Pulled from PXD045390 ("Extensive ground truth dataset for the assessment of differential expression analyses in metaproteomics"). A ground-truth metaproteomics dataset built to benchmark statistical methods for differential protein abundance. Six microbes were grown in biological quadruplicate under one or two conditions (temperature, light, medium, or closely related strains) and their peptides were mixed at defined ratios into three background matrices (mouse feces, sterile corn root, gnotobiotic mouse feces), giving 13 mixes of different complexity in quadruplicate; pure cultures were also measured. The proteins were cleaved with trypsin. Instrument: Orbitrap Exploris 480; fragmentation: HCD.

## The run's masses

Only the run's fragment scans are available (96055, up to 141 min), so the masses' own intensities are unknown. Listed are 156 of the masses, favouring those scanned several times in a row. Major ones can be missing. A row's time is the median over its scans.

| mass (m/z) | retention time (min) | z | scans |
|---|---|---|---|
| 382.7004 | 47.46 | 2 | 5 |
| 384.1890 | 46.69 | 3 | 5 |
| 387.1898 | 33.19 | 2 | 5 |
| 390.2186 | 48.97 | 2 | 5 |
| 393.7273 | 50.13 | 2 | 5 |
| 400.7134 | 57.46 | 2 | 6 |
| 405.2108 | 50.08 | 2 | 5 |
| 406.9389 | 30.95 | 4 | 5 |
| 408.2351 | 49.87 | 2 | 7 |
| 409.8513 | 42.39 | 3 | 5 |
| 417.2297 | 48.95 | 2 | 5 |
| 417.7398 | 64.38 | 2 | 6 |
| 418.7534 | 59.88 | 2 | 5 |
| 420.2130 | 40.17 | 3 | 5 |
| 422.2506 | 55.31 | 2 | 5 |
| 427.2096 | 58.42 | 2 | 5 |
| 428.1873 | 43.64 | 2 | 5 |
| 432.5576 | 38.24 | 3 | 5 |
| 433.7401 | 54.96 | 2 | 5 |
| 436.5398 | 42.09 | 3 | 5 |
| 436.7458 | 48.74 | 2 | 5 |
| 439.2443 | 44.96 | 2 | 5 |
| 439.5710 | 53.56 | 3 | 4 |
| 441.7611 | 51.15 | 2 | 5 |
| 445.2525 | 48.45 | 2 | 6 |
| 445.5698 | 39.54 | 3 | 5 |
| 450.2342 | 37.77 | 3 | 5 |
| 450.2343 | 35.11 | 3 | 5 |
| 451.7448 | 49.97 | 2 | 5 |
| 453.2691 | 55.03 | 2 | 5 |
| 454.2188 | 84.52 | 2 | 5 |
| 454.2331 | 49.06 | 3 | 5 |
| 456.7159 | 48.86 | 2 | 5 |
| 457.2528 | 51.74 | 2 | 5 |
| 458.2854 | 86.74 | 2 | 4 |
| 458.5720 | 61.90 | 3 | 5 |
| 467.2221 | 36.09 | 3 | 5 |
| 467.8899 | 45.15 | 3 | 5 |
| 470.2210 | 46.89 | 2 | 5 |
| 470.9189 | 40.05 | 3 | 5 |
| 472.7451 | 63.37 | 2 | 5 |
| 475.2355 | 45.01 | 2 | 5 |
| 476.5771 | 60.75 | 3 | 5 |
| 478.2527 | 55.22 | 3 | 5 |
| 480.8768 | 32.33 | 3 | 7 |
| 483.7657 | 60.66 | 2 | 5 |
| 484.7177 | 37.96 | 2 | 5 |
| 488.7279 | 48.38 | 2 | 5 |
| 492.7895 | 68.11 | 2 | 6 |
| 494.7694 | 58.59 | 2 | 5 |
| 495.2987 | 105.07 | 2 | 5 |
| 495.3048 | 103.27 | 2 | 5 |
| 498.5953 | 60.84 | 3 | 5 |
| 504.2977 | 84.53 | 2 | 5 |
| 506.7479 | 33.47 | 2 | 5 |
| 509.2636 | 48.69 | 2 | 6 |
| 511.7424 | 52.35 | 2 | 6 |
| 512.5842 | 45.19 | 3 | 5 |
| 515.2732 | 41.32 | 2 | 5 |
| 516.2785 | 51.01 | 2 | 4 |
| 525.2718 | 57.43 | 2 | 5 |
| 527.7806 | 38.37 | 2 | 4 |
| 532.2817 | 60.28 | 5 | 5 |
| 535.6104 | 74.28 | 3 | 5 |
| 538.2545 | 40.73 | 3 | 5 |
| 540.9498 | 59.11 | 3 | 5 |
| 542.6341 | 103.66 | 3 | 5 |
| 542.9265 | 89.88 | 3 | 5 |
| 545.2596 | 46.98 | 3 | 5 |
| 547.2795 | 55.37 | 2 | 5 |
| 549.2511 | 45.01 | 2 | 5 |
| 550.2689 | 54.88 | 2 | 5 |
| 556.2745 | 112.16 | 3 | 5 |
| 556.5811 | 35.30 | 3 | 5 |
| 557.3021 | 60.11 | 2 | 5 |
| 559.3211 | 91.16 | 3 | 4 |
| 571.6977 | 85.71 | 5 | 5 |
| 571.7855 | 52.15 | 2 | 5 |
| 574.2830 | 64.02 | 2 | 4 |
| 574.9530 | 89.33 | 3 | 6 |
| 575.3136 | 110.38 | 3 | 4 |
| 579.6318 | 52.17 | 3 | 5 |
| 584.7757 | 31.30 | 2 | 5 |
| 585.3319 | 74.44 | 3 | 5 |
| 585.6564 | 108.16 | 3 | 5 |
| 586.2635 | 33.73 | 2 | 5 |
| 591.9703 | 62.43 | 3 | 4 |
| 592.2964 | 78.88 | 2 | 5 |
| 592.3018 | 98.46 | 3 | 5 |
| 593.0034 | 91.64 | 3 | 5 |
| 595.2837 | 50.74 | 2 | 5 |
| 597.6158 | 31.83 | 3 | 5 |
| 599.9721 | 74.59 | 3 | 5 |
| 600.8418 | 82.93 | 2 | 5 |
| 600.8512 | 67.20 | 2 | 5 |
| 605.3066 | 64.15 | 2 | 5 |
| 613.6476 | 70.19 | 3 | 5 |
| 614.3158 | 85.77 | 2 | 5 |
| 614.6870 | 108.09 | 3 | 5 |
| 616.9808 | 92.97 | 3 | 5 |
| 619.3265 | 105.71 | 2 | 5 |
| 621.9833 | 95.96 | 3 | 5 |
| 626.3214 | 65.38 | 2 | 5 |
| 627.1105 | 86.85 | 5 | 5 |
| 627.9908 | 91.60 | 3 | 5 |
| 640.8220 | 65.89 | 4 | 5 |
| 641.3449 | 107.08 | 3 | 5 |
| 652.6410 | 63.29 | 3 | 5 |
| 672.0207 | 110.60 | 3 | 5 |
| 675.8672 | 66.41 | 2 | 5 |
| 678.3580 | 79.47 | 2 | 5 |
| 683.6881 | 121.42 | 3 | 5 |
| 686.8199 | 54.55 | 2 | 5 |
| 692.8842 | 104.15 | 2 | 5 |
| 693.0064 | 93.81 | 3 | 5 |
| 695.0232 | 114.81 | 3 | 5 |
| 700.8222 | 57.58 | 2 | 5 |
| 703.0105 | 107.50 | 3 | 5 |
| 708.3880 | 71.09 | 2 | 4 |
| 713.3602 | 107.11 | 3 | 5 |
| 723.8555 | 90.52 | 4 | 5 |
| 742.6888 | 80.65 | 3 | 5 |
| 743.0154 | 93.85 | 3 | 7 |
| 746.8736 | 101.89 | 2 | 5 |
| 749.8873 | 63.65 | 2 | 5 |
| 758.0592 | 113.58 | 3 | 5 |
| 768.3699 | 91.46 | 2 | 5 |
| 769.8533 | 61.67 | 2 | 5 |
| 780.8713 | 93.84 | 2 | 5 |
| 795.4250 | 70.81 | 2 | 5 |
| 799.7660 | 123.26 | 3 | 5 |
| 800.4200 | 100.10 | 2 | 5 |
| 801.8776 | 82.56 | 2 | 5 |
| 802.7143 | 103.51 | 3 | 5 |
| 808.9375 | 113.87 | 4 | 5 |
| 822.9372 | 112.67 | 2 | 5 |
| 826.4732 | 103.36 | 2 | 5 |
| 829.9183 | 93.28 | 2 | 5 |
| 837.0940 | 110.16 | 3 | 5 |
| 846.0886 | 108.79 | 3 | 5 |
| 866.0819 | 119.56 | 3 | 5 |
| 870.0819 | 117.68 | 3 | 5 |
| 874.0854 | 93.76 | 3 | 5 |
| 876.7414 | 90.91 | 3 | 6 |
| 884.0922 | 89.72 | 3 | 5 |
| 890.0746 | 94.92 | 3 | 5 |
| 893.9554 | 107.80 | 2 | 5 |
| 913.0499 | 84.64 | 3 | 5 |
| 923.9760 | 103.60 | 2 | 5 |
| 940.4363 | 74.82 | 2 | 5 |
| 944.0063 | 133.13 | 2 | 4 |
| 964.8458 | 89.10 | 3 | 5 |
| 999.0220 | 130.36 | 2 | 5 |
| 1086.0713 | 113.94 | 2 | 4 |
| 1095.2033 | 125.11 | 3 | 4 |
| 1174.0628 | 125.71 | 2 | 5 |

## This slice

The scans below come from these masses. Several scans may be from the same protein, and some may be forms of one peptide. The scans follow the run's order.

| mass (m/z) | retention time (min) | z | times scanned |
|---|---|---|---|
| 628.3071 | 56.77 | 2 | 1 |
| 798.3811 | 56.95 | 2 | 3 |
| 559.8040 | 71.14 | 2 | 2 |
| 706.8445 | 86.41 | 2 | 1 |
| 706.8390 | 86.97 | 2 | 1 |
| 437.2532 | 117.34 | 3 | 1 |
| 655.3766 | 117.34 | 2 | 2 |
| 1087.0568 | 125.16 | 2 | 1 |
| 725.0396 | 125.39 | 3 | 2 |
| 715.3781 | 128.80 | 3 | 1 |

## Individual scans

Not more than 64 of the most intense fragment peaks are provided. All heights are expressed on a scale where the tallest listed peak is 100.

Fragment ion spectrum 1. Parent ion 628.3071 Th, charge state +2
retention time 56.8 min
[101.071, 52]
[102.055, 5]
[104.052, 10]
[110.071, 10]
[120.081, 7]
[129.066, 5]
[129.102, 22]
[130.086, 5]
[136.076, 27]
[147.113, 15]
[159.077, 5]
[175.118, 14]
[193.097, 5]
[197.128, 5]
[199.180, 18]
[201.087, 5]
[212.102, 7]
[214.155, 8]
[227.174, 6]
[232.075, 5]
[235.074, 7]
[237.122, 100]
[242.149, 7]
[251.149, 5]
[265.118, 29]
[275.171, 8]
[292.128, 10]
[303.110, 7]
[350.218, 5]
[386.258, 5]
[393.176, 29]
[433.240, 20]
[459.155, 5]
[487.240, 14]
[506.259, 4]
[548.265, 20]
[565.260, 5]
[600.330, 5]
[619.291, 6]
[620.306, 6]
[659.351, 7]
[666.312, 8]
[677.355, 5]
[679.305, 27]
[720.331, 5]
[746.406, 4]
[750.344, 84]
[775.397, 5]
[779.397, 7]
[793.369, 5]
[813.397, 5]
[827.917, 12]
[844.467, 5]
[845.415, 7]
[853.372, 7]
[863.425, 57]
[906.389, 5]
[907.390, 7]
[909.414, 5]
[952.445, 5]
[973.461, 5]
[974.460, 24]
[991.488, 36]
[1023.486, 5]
Rank 1: TYQIAMDGTQK
Conf.: 90%
Runners-up: n/a
Fragment ions: a2 (237.12), y7 (750.34), y8 (863.43), imm Q (101.07), y9 (991.49), b3 (393.18), b2 (265.12), imm Y (136.08), y6 (679.31), y9-NH3 (974.46), y1-H2O (129.10), y4 (433.24), y5 (548.27), y1 (147.11), y9-H2O^2+ (487.24), imm M (104.05), YQ internal (292.13), QI-CO internal (214.16), y2 (275.17), QI internal (242.15), y8-H2O (845.42), precursor-H2O^2+ (619.29), y1-NH3 (130.09), GT internal (159.08), b4 (506.26)

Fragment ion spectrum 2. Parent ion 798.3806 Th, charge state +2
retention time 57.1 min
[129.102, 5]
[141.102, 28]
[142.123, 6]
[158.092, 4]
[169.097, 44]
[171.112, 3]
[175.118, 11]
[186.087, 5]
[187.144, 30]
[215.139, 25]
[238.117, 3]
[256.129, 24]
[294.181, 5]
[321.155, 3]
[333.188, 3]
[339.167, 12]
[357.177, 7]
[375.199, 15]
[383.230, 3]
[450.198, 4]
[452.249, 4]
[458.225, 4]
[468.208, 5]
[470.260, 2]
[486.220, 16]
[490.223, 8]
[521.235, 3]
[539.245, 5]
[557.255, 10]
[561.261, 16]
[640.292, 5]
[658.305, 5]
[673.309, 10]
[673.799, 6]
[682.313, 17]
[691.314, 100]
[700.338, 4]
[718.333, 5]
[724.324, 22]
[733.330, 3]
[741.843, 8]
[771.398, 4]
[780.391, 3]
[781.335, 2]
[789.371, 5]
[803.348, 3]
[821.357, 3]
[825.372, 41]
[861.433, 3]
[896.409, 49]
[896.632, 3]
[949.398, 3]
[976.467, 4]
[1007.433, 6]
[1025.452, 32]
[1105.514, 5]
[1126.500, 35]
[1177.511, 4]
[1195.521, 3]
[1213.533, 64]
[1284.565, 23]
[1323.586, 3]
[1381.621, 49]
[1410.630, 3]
Rank 1: ITPASTEATYADAER
Conf.: 99%
Runners-up: n/a
Fragment ions: y13^2+ (691.31), y11 (1213.53), y13 (1381.62), y8 (896.41), PA internal (169.10), y7 (825.37), y10 (1126.50), y9 (1025.45), a2 (187.14), PA-CO internal (141.10), b2 (215.14), PAS internal (256.13), y12 (1284.57), y6 (724.32), y13-H2O^2+ (682.31), y5 (561.26), PASTE internal (486.22), y3 (375.20), y1 (175.12), PASTEA internal (557.26), y4 (490.22), y14^2+ (741.84), TPAS internal (357.18), y9-H2O (1007.43), b3-H2O (294.18), precursor-H2O^2+ (789.37), y1-NH3 (158.09), b5-H2O (452.25), y11-H2O (1195.52), PAS-H2O internal (238.12), b4 (383.23), y14-NH3^2+ (733.33), b5 (470.26)

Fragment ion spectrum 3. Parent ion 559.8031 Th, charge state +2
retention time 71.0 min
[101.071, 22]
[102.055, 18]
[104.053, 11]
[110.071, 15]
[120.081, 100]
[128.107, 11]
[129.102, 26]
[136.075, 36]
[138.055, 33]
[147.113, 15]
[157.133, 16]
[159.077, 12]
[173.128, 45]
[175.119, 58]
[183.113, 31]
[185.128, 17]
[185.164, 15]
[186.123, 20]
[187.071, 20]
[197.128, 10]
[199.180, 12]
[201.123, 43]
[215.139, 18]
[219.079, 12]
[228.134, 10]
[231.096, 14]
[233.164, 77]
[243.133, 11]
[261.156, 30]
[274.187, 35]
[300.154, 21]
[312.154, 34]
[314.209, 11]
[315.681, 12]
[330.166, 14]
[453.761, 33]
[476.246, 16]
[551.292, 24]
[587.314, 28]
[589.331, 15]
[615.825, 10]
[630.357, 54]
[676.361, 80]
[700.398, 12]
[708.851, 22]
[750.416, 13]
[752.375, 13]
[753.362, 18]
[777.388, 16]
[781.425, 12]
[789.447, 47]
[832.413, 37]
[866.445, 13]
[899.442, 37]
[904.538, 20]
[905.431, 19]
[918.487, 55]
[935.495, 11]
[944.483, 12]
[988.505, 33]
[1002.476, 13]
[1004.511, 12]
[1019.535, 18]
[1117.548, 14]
Rank 1: VTEISLSDVR
Conf.: 99%
Runners-up: n/a
Fragment ions: y6 (676.36), y1 (175.12), y8 (918.49), y7 (789.45), a2 (173.13), b2 (201.12), y2 (274.19), b3-H2O (312.15), b2-H2O (183.11), precursor-NH3^2+ (551.29), imm E (102.06), y9 (1019.54), y4 (476.25), y5 (589.33), b3 (330.17), b9 (944.48), ISL internal (314.21)
Probable co-eluting peptide: FIGELEGVSDPETKR (3+), giving y5 (630.36), y7 (832.41), y9 (988.51), y10 (1117.55)

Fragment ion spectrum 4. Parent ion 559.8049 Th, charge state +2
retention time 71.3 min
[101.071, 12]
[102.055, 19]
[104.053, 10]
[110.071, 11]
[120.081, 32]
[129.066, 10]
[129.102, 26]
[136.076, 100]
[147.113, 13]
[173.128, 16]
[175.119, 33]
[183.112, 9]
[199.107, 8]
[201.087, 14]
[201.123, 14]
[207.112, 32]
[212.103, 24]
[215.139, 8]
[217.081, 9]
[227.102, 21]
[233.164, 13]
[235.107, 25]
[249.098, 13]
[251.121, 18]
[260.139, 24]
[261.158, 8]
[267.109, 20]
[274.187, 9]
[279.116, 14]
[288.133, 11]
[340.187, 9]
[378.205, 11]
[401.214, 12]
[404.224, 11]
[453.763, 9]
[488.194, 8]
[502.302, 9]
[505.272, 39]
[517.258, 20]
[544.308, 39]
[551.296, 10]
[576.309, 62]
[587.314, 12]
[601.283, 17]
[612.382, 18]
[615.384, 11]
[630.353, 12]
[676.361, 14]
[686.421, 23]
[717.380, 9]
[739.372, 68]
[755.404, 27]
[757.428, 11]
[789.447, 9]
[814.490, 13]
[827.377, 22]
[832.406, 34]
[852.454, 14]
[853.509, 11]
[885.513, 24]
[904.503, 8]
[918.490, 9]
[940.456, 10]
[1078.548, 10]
Same precursor as scan 3 and at about the same time. Shared peaks include that scan's b2, y1, y2, y6, y7 and y8.
Rank 1: VTEISLSDVR
Conf.: 90%
Runners-up: n/a
Fragment ions: y1 (175.12), imm E (102.06), a2 (173.13), b2 (201.12), y6 (676.36), precursor-NH3^2+ (551.30), y8 (918.49), b2-H2O (183.11), y7 (789.45), y2 (274.19)
Probable co-eluting peptide: LSAEAEPEIYATTQR (3+), giving y3 (404.22), y4 (505.27), y5 (576.31), b6 (601.28), y6 (739.37), b8 (827.38), y7 (852.45), b9 (940.46), y9 (1078.55)

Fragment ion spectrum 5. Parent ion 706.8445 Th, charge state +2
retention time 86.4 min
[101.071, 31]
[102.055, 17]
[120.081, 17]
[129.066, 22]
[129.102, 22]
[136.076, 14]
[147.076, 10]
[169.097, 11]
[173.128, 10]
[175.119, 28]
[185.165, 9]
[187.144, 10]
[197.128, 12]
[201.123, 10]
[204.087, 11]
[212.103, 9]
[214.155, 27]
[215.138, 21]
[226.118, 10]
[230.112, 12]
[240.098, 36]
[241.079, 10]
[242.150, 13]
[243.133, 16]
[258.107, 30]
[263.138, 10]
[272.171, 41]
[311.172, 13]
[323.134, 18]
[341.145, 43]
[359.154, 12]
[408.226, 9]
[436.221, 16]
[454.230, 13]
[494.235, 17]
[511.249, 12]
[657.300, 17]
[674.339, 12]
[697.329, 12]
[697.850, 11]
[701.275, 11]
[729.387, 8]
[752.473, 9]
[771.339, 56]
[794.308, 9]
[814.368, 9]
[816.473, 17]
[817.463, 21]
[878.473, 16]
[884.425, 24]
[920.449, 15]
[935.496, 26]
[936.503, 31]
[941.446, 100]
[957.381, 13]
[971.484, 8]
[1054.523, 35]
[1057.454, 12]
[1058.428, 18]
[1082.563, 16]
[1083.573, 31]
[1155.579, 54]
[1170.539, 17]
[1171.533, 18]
Rank 1: EQTLGINYGFDR
Conf.: 99%
Runners-up: n/a
Fragment ions: y8 (941.45), y6 (771.34), y10 (1155.58), b3-H2O (341.15), b2-H2O (240.10), y9 (1054.52), imm Q (101.07), b2 (258.11), y1 (175.12), y7 (884.43), TL internal (215.14), a1 (102.06), y4 (494.24), imm F (120.08), y5 (657.30), imm Y (136.08), b4-H2O (454.23), a2 (230.11), b5-H2O (511.25), TL-H2O internal (197.13), b3 (359.15), b2-NH3 (241.08), TL-CO internal (187.14)

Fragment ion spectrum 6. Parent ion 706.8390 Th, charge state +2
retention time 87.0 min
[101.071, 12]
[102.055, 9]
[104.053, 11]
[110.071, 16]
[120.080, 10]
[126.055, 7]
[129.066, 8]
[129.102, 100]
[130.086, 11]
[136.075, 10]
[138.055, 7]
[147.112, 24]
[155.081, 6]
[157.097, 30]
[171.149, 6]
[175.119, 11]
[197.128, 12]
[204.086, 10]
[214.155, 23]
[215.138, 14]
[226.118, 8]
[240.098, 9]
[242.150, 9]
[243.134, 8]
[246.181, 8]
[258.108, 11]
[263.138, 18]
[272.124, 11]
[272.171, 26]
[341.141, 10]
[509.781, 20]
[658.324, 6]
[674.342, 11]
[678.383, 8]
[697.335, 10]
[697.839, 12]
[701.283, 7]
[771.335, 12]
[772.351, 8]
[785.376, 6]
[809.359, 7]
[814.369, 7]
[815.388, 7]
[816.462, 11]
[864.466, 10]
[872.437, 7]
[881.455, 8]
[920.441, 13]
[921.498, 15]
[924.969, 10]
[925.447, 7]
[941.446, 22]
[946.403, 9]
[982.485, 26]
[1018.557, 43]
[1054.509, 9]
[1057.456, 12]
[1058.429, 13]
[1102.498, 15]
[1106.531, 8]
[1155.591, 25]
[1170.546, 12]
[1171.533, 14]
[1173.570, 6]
Same precursor as scan 5. Shared peaks include scan 5's b2, y1, y6, y8 and y10.
Rank 1: EQTLGINYGFDR
Conf.: 70%
Runners-up: QILDQLDEM[Oxidation]YK with an M+1 precursor (10%)
Fragment ions (top candidate): y10 (1155.59), y8 (941.45), y6 (771.34), imm Q (101.07), precursor-H2O^2+ (697.84), b2 (258.11), y1 (175.12), imm Y (136.08), imm F (120.08), b3-H2O (341.14), b2-H2O (240.10), a1 (102.06)

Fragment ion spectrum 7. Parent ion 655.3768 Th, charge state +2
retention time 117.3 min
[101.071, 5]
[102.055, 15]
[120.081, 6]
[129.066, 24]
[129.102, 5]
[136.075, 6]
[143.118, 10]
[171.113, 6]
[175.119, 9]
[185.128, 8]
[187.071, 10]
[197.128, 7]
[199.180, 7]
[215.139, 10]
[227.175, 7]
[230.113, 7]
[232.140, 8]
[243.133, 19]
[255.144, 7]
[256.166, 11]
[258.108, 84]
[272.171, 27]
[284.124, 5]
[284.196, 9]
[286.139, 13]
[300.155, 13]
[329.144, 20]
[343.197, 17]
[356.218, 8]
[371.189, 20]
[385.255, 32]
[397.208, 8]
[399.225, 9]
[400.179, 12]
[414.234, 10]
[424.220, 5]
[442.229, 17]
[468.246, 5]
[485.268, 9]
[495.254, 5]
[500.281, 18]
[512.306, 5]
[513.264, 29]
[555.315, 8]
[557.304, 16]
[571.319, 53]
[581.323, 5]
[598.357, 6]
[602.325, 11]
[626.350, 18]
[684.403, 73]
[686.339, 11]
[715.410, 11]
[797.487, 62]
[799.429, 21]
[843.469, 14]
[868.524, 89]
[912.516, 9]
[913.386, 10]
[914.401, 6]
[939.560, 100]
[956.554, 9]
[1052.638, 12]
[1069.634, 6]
Rank 1: AGEIAALIADIPR
Conf.: 99%
Runners-up: n/a
Fragment ions: y9 (939.56), y8 (868.52), b3 (258.11), y6 (684.40), y7 (797.49), y5 (571.32), y3 (385.26), b6 (513.26), y2 (272.17), b2 (129.07), b4 (371.19), EI internal (243.13), b7 (626.35), y4 (500.28), b5 (442.23), a4 (343.20), imm E (102.06), GEI internal (300.16), y10 (1052.64), IAA internal (256.17), a5 (414.23), GE internal (187.07), EI-CO internal (215.14), y1 (175.12), a6 (485.27), ADIP internal (397.21), IA internal (185.13), y2-NH3 (255.14), a3 (230.11), LI internal (227.18), LI-CO internal (199.18), a7 (598.36), a2 (101.07), b6-H2O (495.25), b5-H2O (424.22)

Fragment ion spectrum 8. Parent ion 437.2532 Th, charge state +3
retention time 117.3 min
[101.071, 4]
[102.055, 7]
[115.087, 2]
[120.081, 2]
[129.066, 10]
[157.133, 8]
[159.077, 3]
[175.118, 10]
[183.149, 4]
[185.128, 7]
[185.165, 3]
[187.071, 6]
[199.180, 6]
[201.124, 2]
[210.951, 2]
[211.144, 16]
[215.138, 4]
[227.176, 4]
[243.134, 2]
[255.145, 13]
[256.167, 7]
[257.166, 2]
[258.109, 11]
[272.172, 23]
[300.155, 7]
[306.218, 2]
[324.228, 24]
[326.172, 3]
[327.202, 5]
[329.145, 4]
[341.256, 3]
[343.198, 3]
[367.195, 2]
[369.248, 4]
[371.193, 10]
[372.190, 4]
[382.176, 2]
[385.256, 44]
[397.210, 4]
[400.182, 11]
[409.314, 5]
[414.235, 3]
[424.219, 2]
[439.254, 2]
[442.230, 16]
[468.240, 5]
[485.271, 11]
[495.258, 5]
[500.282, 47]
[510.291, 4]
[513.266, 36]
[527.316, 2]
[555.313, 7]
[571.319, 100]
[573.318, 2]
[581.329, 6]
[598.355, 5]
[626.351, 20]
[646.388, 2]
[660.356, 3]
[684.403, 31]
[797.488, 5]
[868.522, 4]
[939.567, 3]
Same neutral mass as scan 7, at another charge and at about the same time. The peaks in common include that scan's y2, y3, y4, y5, y6, y7, y8 and y9.
Rank 1: AGEIAALIADIPR
Conf.: 99%
Runners-up: n/a
Fragment ions: y5 (571.32), y4 (500.28), y3 (385.26), b6 (513.27), y6 (684.40), y2 (272.17), b7 (626.35), b5 (442.23), IP internal (211.14), y2-NH3 (255.15), b3 (258.11), a6 (485.27), y1 (175.12), b4 (371.19), b2 (129.07), IA-CO internal (157.13), GEI internal (300.16), IAA internal (256.17), IA internal (185.13), imm E (102.06), LI-CO internal (199.18), GE internal (187.07), b6-H2O (495.26), y7 (797.49), a7 (598.36), y8 (868.52), IP-CO internal (183.15), ADIP internal (397.21), a2 (101.07), IAAL internal (369.25), LI internal (227.18), EI-CO internal (215.14), DIP internal (326.17), a5 (414.24), y9 (939.57), GE-CO internal (159.08), a4 (343.20), b5-H2O (424.22), EI internal (243.13)

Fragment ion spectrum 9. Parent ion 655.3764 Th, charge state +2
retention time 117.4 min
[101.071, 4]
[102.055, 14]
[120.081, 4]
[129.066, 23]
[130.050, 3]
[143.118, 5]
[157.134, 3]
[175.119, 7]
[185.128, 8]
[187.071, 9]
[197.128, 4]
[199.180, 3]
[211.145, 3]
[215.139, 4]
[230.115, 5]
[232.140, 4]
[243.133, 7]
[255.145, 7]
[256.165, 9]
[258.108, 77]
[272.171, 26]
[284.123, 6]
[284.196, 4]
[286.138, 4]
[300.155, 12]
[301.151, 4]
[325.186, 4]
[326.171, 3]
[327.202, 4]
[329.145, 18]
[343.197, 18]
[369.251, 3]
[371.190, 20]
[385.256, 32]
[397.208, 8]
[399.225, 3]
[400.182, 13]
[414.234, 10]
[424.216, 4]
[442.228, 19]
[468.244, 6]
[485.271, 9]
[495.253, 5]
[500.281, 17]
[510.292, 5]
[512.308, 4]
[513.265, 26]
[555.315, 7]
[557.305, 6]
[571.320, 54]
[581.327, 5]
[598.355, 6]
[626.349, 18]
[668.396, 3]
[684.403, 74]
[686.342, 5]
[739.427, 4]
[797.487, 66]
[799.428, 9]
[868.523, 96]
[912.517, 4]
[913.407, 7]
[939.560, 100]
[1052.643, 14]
The same neutral mass as scan 8, in a different charge state and at about the same time. Shared peaks include scan 8's y2, y3, y4, y5, y6, y7, y8 and y9.
Rank 1: AGEIAALIADIPR
Conf.: 99%
Runners-up: n/a
Fragment ions: y9 (939.56), y8 (868.52), b3 (258.11), y6 (684.40), y7 (797.49), y5 (571.32), y3 (385.26), y2 (272.17), b6 (513.27), b2 (129.07), b4 (371.19), b5 (442.23), b7 (626.35), a4 (343.20), y4 (500.28), y10 (1052.64), imm E (102.06), GEI internal (300.16), a5 (414.23), IAA internal (256.17), GE internal (187.07), a6 (485.27), ADIP internal (397.21), IA internal (185.13), y1 (175.12), EI internal (243.13), y2-NH3 (255.15), a7 (598.36), b6-H2O (495.25), a3 (230.12), b5-H2O (424.22), b8 (739.43), EI-CO internal (215.14), a2 (101.07), IA-CO internal (157.13), IAAL internal (369.25), IP internal (211.15), DIP internal (326.17)

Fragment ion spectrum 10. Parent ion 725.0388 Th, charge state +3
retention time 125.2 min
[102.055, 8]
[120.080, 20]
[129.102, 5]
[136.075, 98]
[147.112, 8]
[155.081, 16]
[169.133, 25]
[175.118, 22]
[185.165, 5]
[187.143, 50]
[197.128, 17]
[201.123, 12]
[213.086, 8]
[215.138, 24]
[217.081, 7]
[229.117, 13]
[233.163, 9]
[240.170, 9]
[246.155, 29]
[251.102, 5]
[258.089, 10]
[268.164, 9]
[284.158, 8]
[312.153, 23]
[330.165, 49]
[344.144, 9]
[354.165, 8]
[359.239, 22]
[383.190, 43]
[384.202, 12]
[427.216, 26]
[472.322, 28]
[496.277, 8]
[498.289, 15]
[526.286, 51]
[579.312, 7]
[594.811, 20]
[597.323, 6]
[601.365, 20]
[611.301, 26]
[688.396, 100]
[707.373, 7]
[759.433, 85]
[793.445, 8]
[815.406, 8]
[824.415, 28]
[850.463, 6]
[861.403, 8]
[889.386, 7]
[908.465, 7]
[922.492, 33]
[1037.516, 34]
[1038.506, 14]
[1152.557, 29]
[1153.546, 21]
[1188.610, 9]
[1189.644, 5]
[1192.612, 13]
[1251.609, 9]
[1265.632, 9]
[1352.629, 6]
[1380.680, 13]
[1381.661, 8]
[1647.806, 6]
Rank 1: TLDPVPGIDLDDYASELIAR
Conf.: 99%
Runners-up: n/a
Fragment ions: y6 (688.40), imm Y (136.08), y7 (759.43), b5 (526.29), a2 (187.14), b3 (330.17), PGID internal (383.19), y9 (1037.52), y8 (922.49), y10 (1152.56), y2 (246.16), y4 (472.32), y15^2+ (824.42), PGIDLD internal (611.30), b4 (427.22), b2 (215.14), b3-H2O (312.15), y1 (175.12), y3 (359.24), y5 (601.37), b2-H2O (197.13), PG internal (155.08), a5 (498.29), LD internal (229.12), LD-CO internal (201.12), b12 (1251.61), DLD internal (344.14), PGI internal (268.16), y11 (1265.63), b8 (793.45), DP internal (213.09), PGIDL internal (496.28), imm E (102.06), y15-H2O^2+ (815.41), PVPGID internal (579.31), SE internal (217.08), b9 (908.47), y15 (1647.81)

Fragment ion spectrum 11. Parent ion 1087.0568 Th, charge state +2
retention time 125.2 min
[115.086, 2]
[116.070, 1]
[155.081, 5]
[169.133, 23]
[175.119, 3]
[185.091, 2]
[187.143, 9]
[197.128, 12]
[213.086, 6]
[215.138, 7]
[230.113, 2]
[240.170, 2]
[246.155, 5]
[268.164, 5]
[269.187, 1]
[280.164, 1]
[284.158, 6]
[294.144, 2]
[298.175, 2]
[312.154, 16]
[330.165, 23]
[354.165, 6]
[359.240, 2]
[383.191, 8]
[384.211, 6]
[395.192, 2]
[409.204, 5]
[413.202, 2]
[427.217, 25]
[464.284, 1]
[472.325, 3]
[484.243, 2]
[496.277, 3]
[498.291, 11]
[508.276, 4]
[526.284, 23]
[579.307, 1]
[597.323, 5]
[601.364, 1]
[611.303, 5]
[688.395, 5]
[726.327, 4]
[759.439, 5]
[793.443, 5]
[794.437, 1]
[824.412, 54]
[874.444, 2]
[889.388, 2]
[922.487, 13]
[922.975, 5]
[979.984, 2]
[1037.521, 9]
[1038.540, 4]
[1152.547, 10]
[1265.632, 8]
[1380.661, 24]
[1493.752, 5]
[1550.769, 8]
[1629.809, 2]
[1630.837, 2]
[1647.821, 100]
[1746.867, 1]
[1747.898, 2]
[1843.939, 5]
Same neutral mass as scan 10, in a different charge state and at about the same time. Shared peaks include scan 10's y6, y7, y8, y9, y10, y11, y15 and y15^2+.
Rank 1: TLDPVPGIDLDDYASELIAR
Conf.: 99%
Runners-up: n/a
Fragment ions: y15 (1647.82), y15^2+ (824.41), b4 (427.22), y12 (1380.66), b5 (526.28), b3 (330.17), b3-H2O (312.15), y8 (922.49), b2-H2O (197.13), a5 (498.29), y10 (1152.55), y9 (1037.52), a2 (187.14), y14 (1550.77), PGID internal (383.19), y11 (1265.63), b2 (215.14), DP internal (213.09), y7 (759.44), y6 (688.40), y17 (1843.94), PGI internal (268.16), y13 (1493.75), y2 (246.16), PG internal (155.08), PGIDLD internal (611.30), b8 (793.44), b4-H2O (409.20), b5-H2O (508.28), y1 (175.12), y4 (472.33), PGIDL internal (496.28), DP-CO internal (185.09), y3 (359.24), y18^2+ (979.98), y15-H2O (1629.81), PVPGID internal (579.31), y16 (1746.87), PVPGI internal (464.28), y5 (601.36)

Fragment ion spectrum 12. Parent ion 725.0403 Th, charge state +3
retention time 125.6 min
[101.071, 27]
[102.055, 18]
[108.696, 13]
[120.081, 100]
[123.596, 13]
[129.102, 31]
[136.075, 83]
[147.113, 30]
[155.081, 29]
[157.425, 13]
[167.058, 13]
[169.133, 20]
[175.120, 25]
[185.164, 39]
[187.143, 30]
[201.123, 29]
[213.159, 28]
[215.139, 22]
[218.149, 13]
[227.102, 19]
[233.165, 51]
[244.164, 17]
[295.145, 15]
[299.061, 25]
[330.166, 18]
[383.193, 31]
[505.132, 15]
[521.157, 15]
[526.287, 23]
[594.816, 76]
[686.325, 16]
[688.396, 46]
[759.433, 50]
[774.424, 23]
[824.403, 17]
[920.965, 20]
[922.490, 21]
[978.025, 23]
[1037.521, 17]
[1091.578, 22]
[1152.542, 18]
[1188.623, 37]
The same neutral mass as scan 11, at another charge and at about the same time. Shared peaks include that scan's b5, y1, y6, y7, y8, y9, y10 and y15^2+.
Rank 1: TLDPVPGIDLDDYASELIAR
Conf.: 90%
Runners-up: n/a
Fragment ions: imm Y (136.08), y7 (759.43), y6 (688.40), PGID internal (383.19), a2 (187.14), y1 (175.12), b5 (526.29), b2 (215.14), y8 (922.49), imm E (102.06), b3 (330.17), y10 (1152.54), y9 (1037.52), y15^2+ (824.40)

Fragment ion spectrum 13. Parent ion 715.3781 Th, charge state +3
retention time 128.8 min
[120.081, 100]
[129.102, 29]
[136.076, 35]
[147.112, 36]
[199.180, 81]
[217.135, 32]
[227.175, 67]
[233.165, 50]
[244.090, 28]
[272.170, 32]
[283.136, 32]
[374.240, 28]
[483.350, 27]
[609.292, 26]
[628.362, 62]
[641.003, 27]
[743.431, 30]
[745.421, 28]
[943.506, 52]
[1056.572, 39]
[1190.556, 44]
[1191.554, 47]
Rank 1: not identified

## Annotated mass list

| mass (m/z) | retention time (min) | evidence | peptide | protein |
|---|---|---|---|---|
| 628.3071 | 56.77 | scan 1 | TYQIAMDGTQK | Mannitol dehydrogenase (Q1MN66) |
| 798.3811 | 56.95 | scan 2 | ITPASTEATYADAER | Mannitol dehydrogenase (Q1MN66) |
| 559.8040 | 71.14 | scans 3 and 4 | VTEISLSDVR | nodN2 |
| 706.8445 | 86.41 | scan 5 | EQTLGINYGFDR | nodN2 |
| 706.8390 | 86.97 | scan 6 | EQTLGINYGFDR (uncertain) | nodN2, if the peptide is right |
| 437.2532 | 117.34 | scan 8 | AGEIAALIADIPR | Mannitol dehydrogenase (Q1MN66) |
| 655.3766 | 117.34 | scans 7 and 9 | AGEIAALIADIPR | Mannitol dehydrogenase (Q1MN66) |
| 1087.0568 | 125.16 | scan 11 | TLDPVPGIDLDDYASELIAR | Mannitol dehydrogenase (Q1MN66) |
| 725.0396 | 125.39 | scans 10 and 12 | TLDPVPGIDLDDYASELIAR | Mannitol dehydrogenase (Q1MN66) |
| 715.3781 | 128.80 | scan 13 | no label | - |

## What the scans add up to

- Scans 1, 2, 7, 8, 9, 10, 11 and 12: 4 peptides of Mannitol dehydrogenase (RL0098, Q1MN66, Rhizobium johnstonii). These scans cover residues 228-242, 338-357, 367-377 and 427-439 of its 485 residues.
- Scans 3, 4 and 5: 2 peptides of Enoyl-CoA hydratase, nodulation protein N like (nodN2, Q1MBS4, Rhizobium johnstonii). These scans cover residues 2-11 and 84-95 of its 162 residues. Scan 6 may belong here too.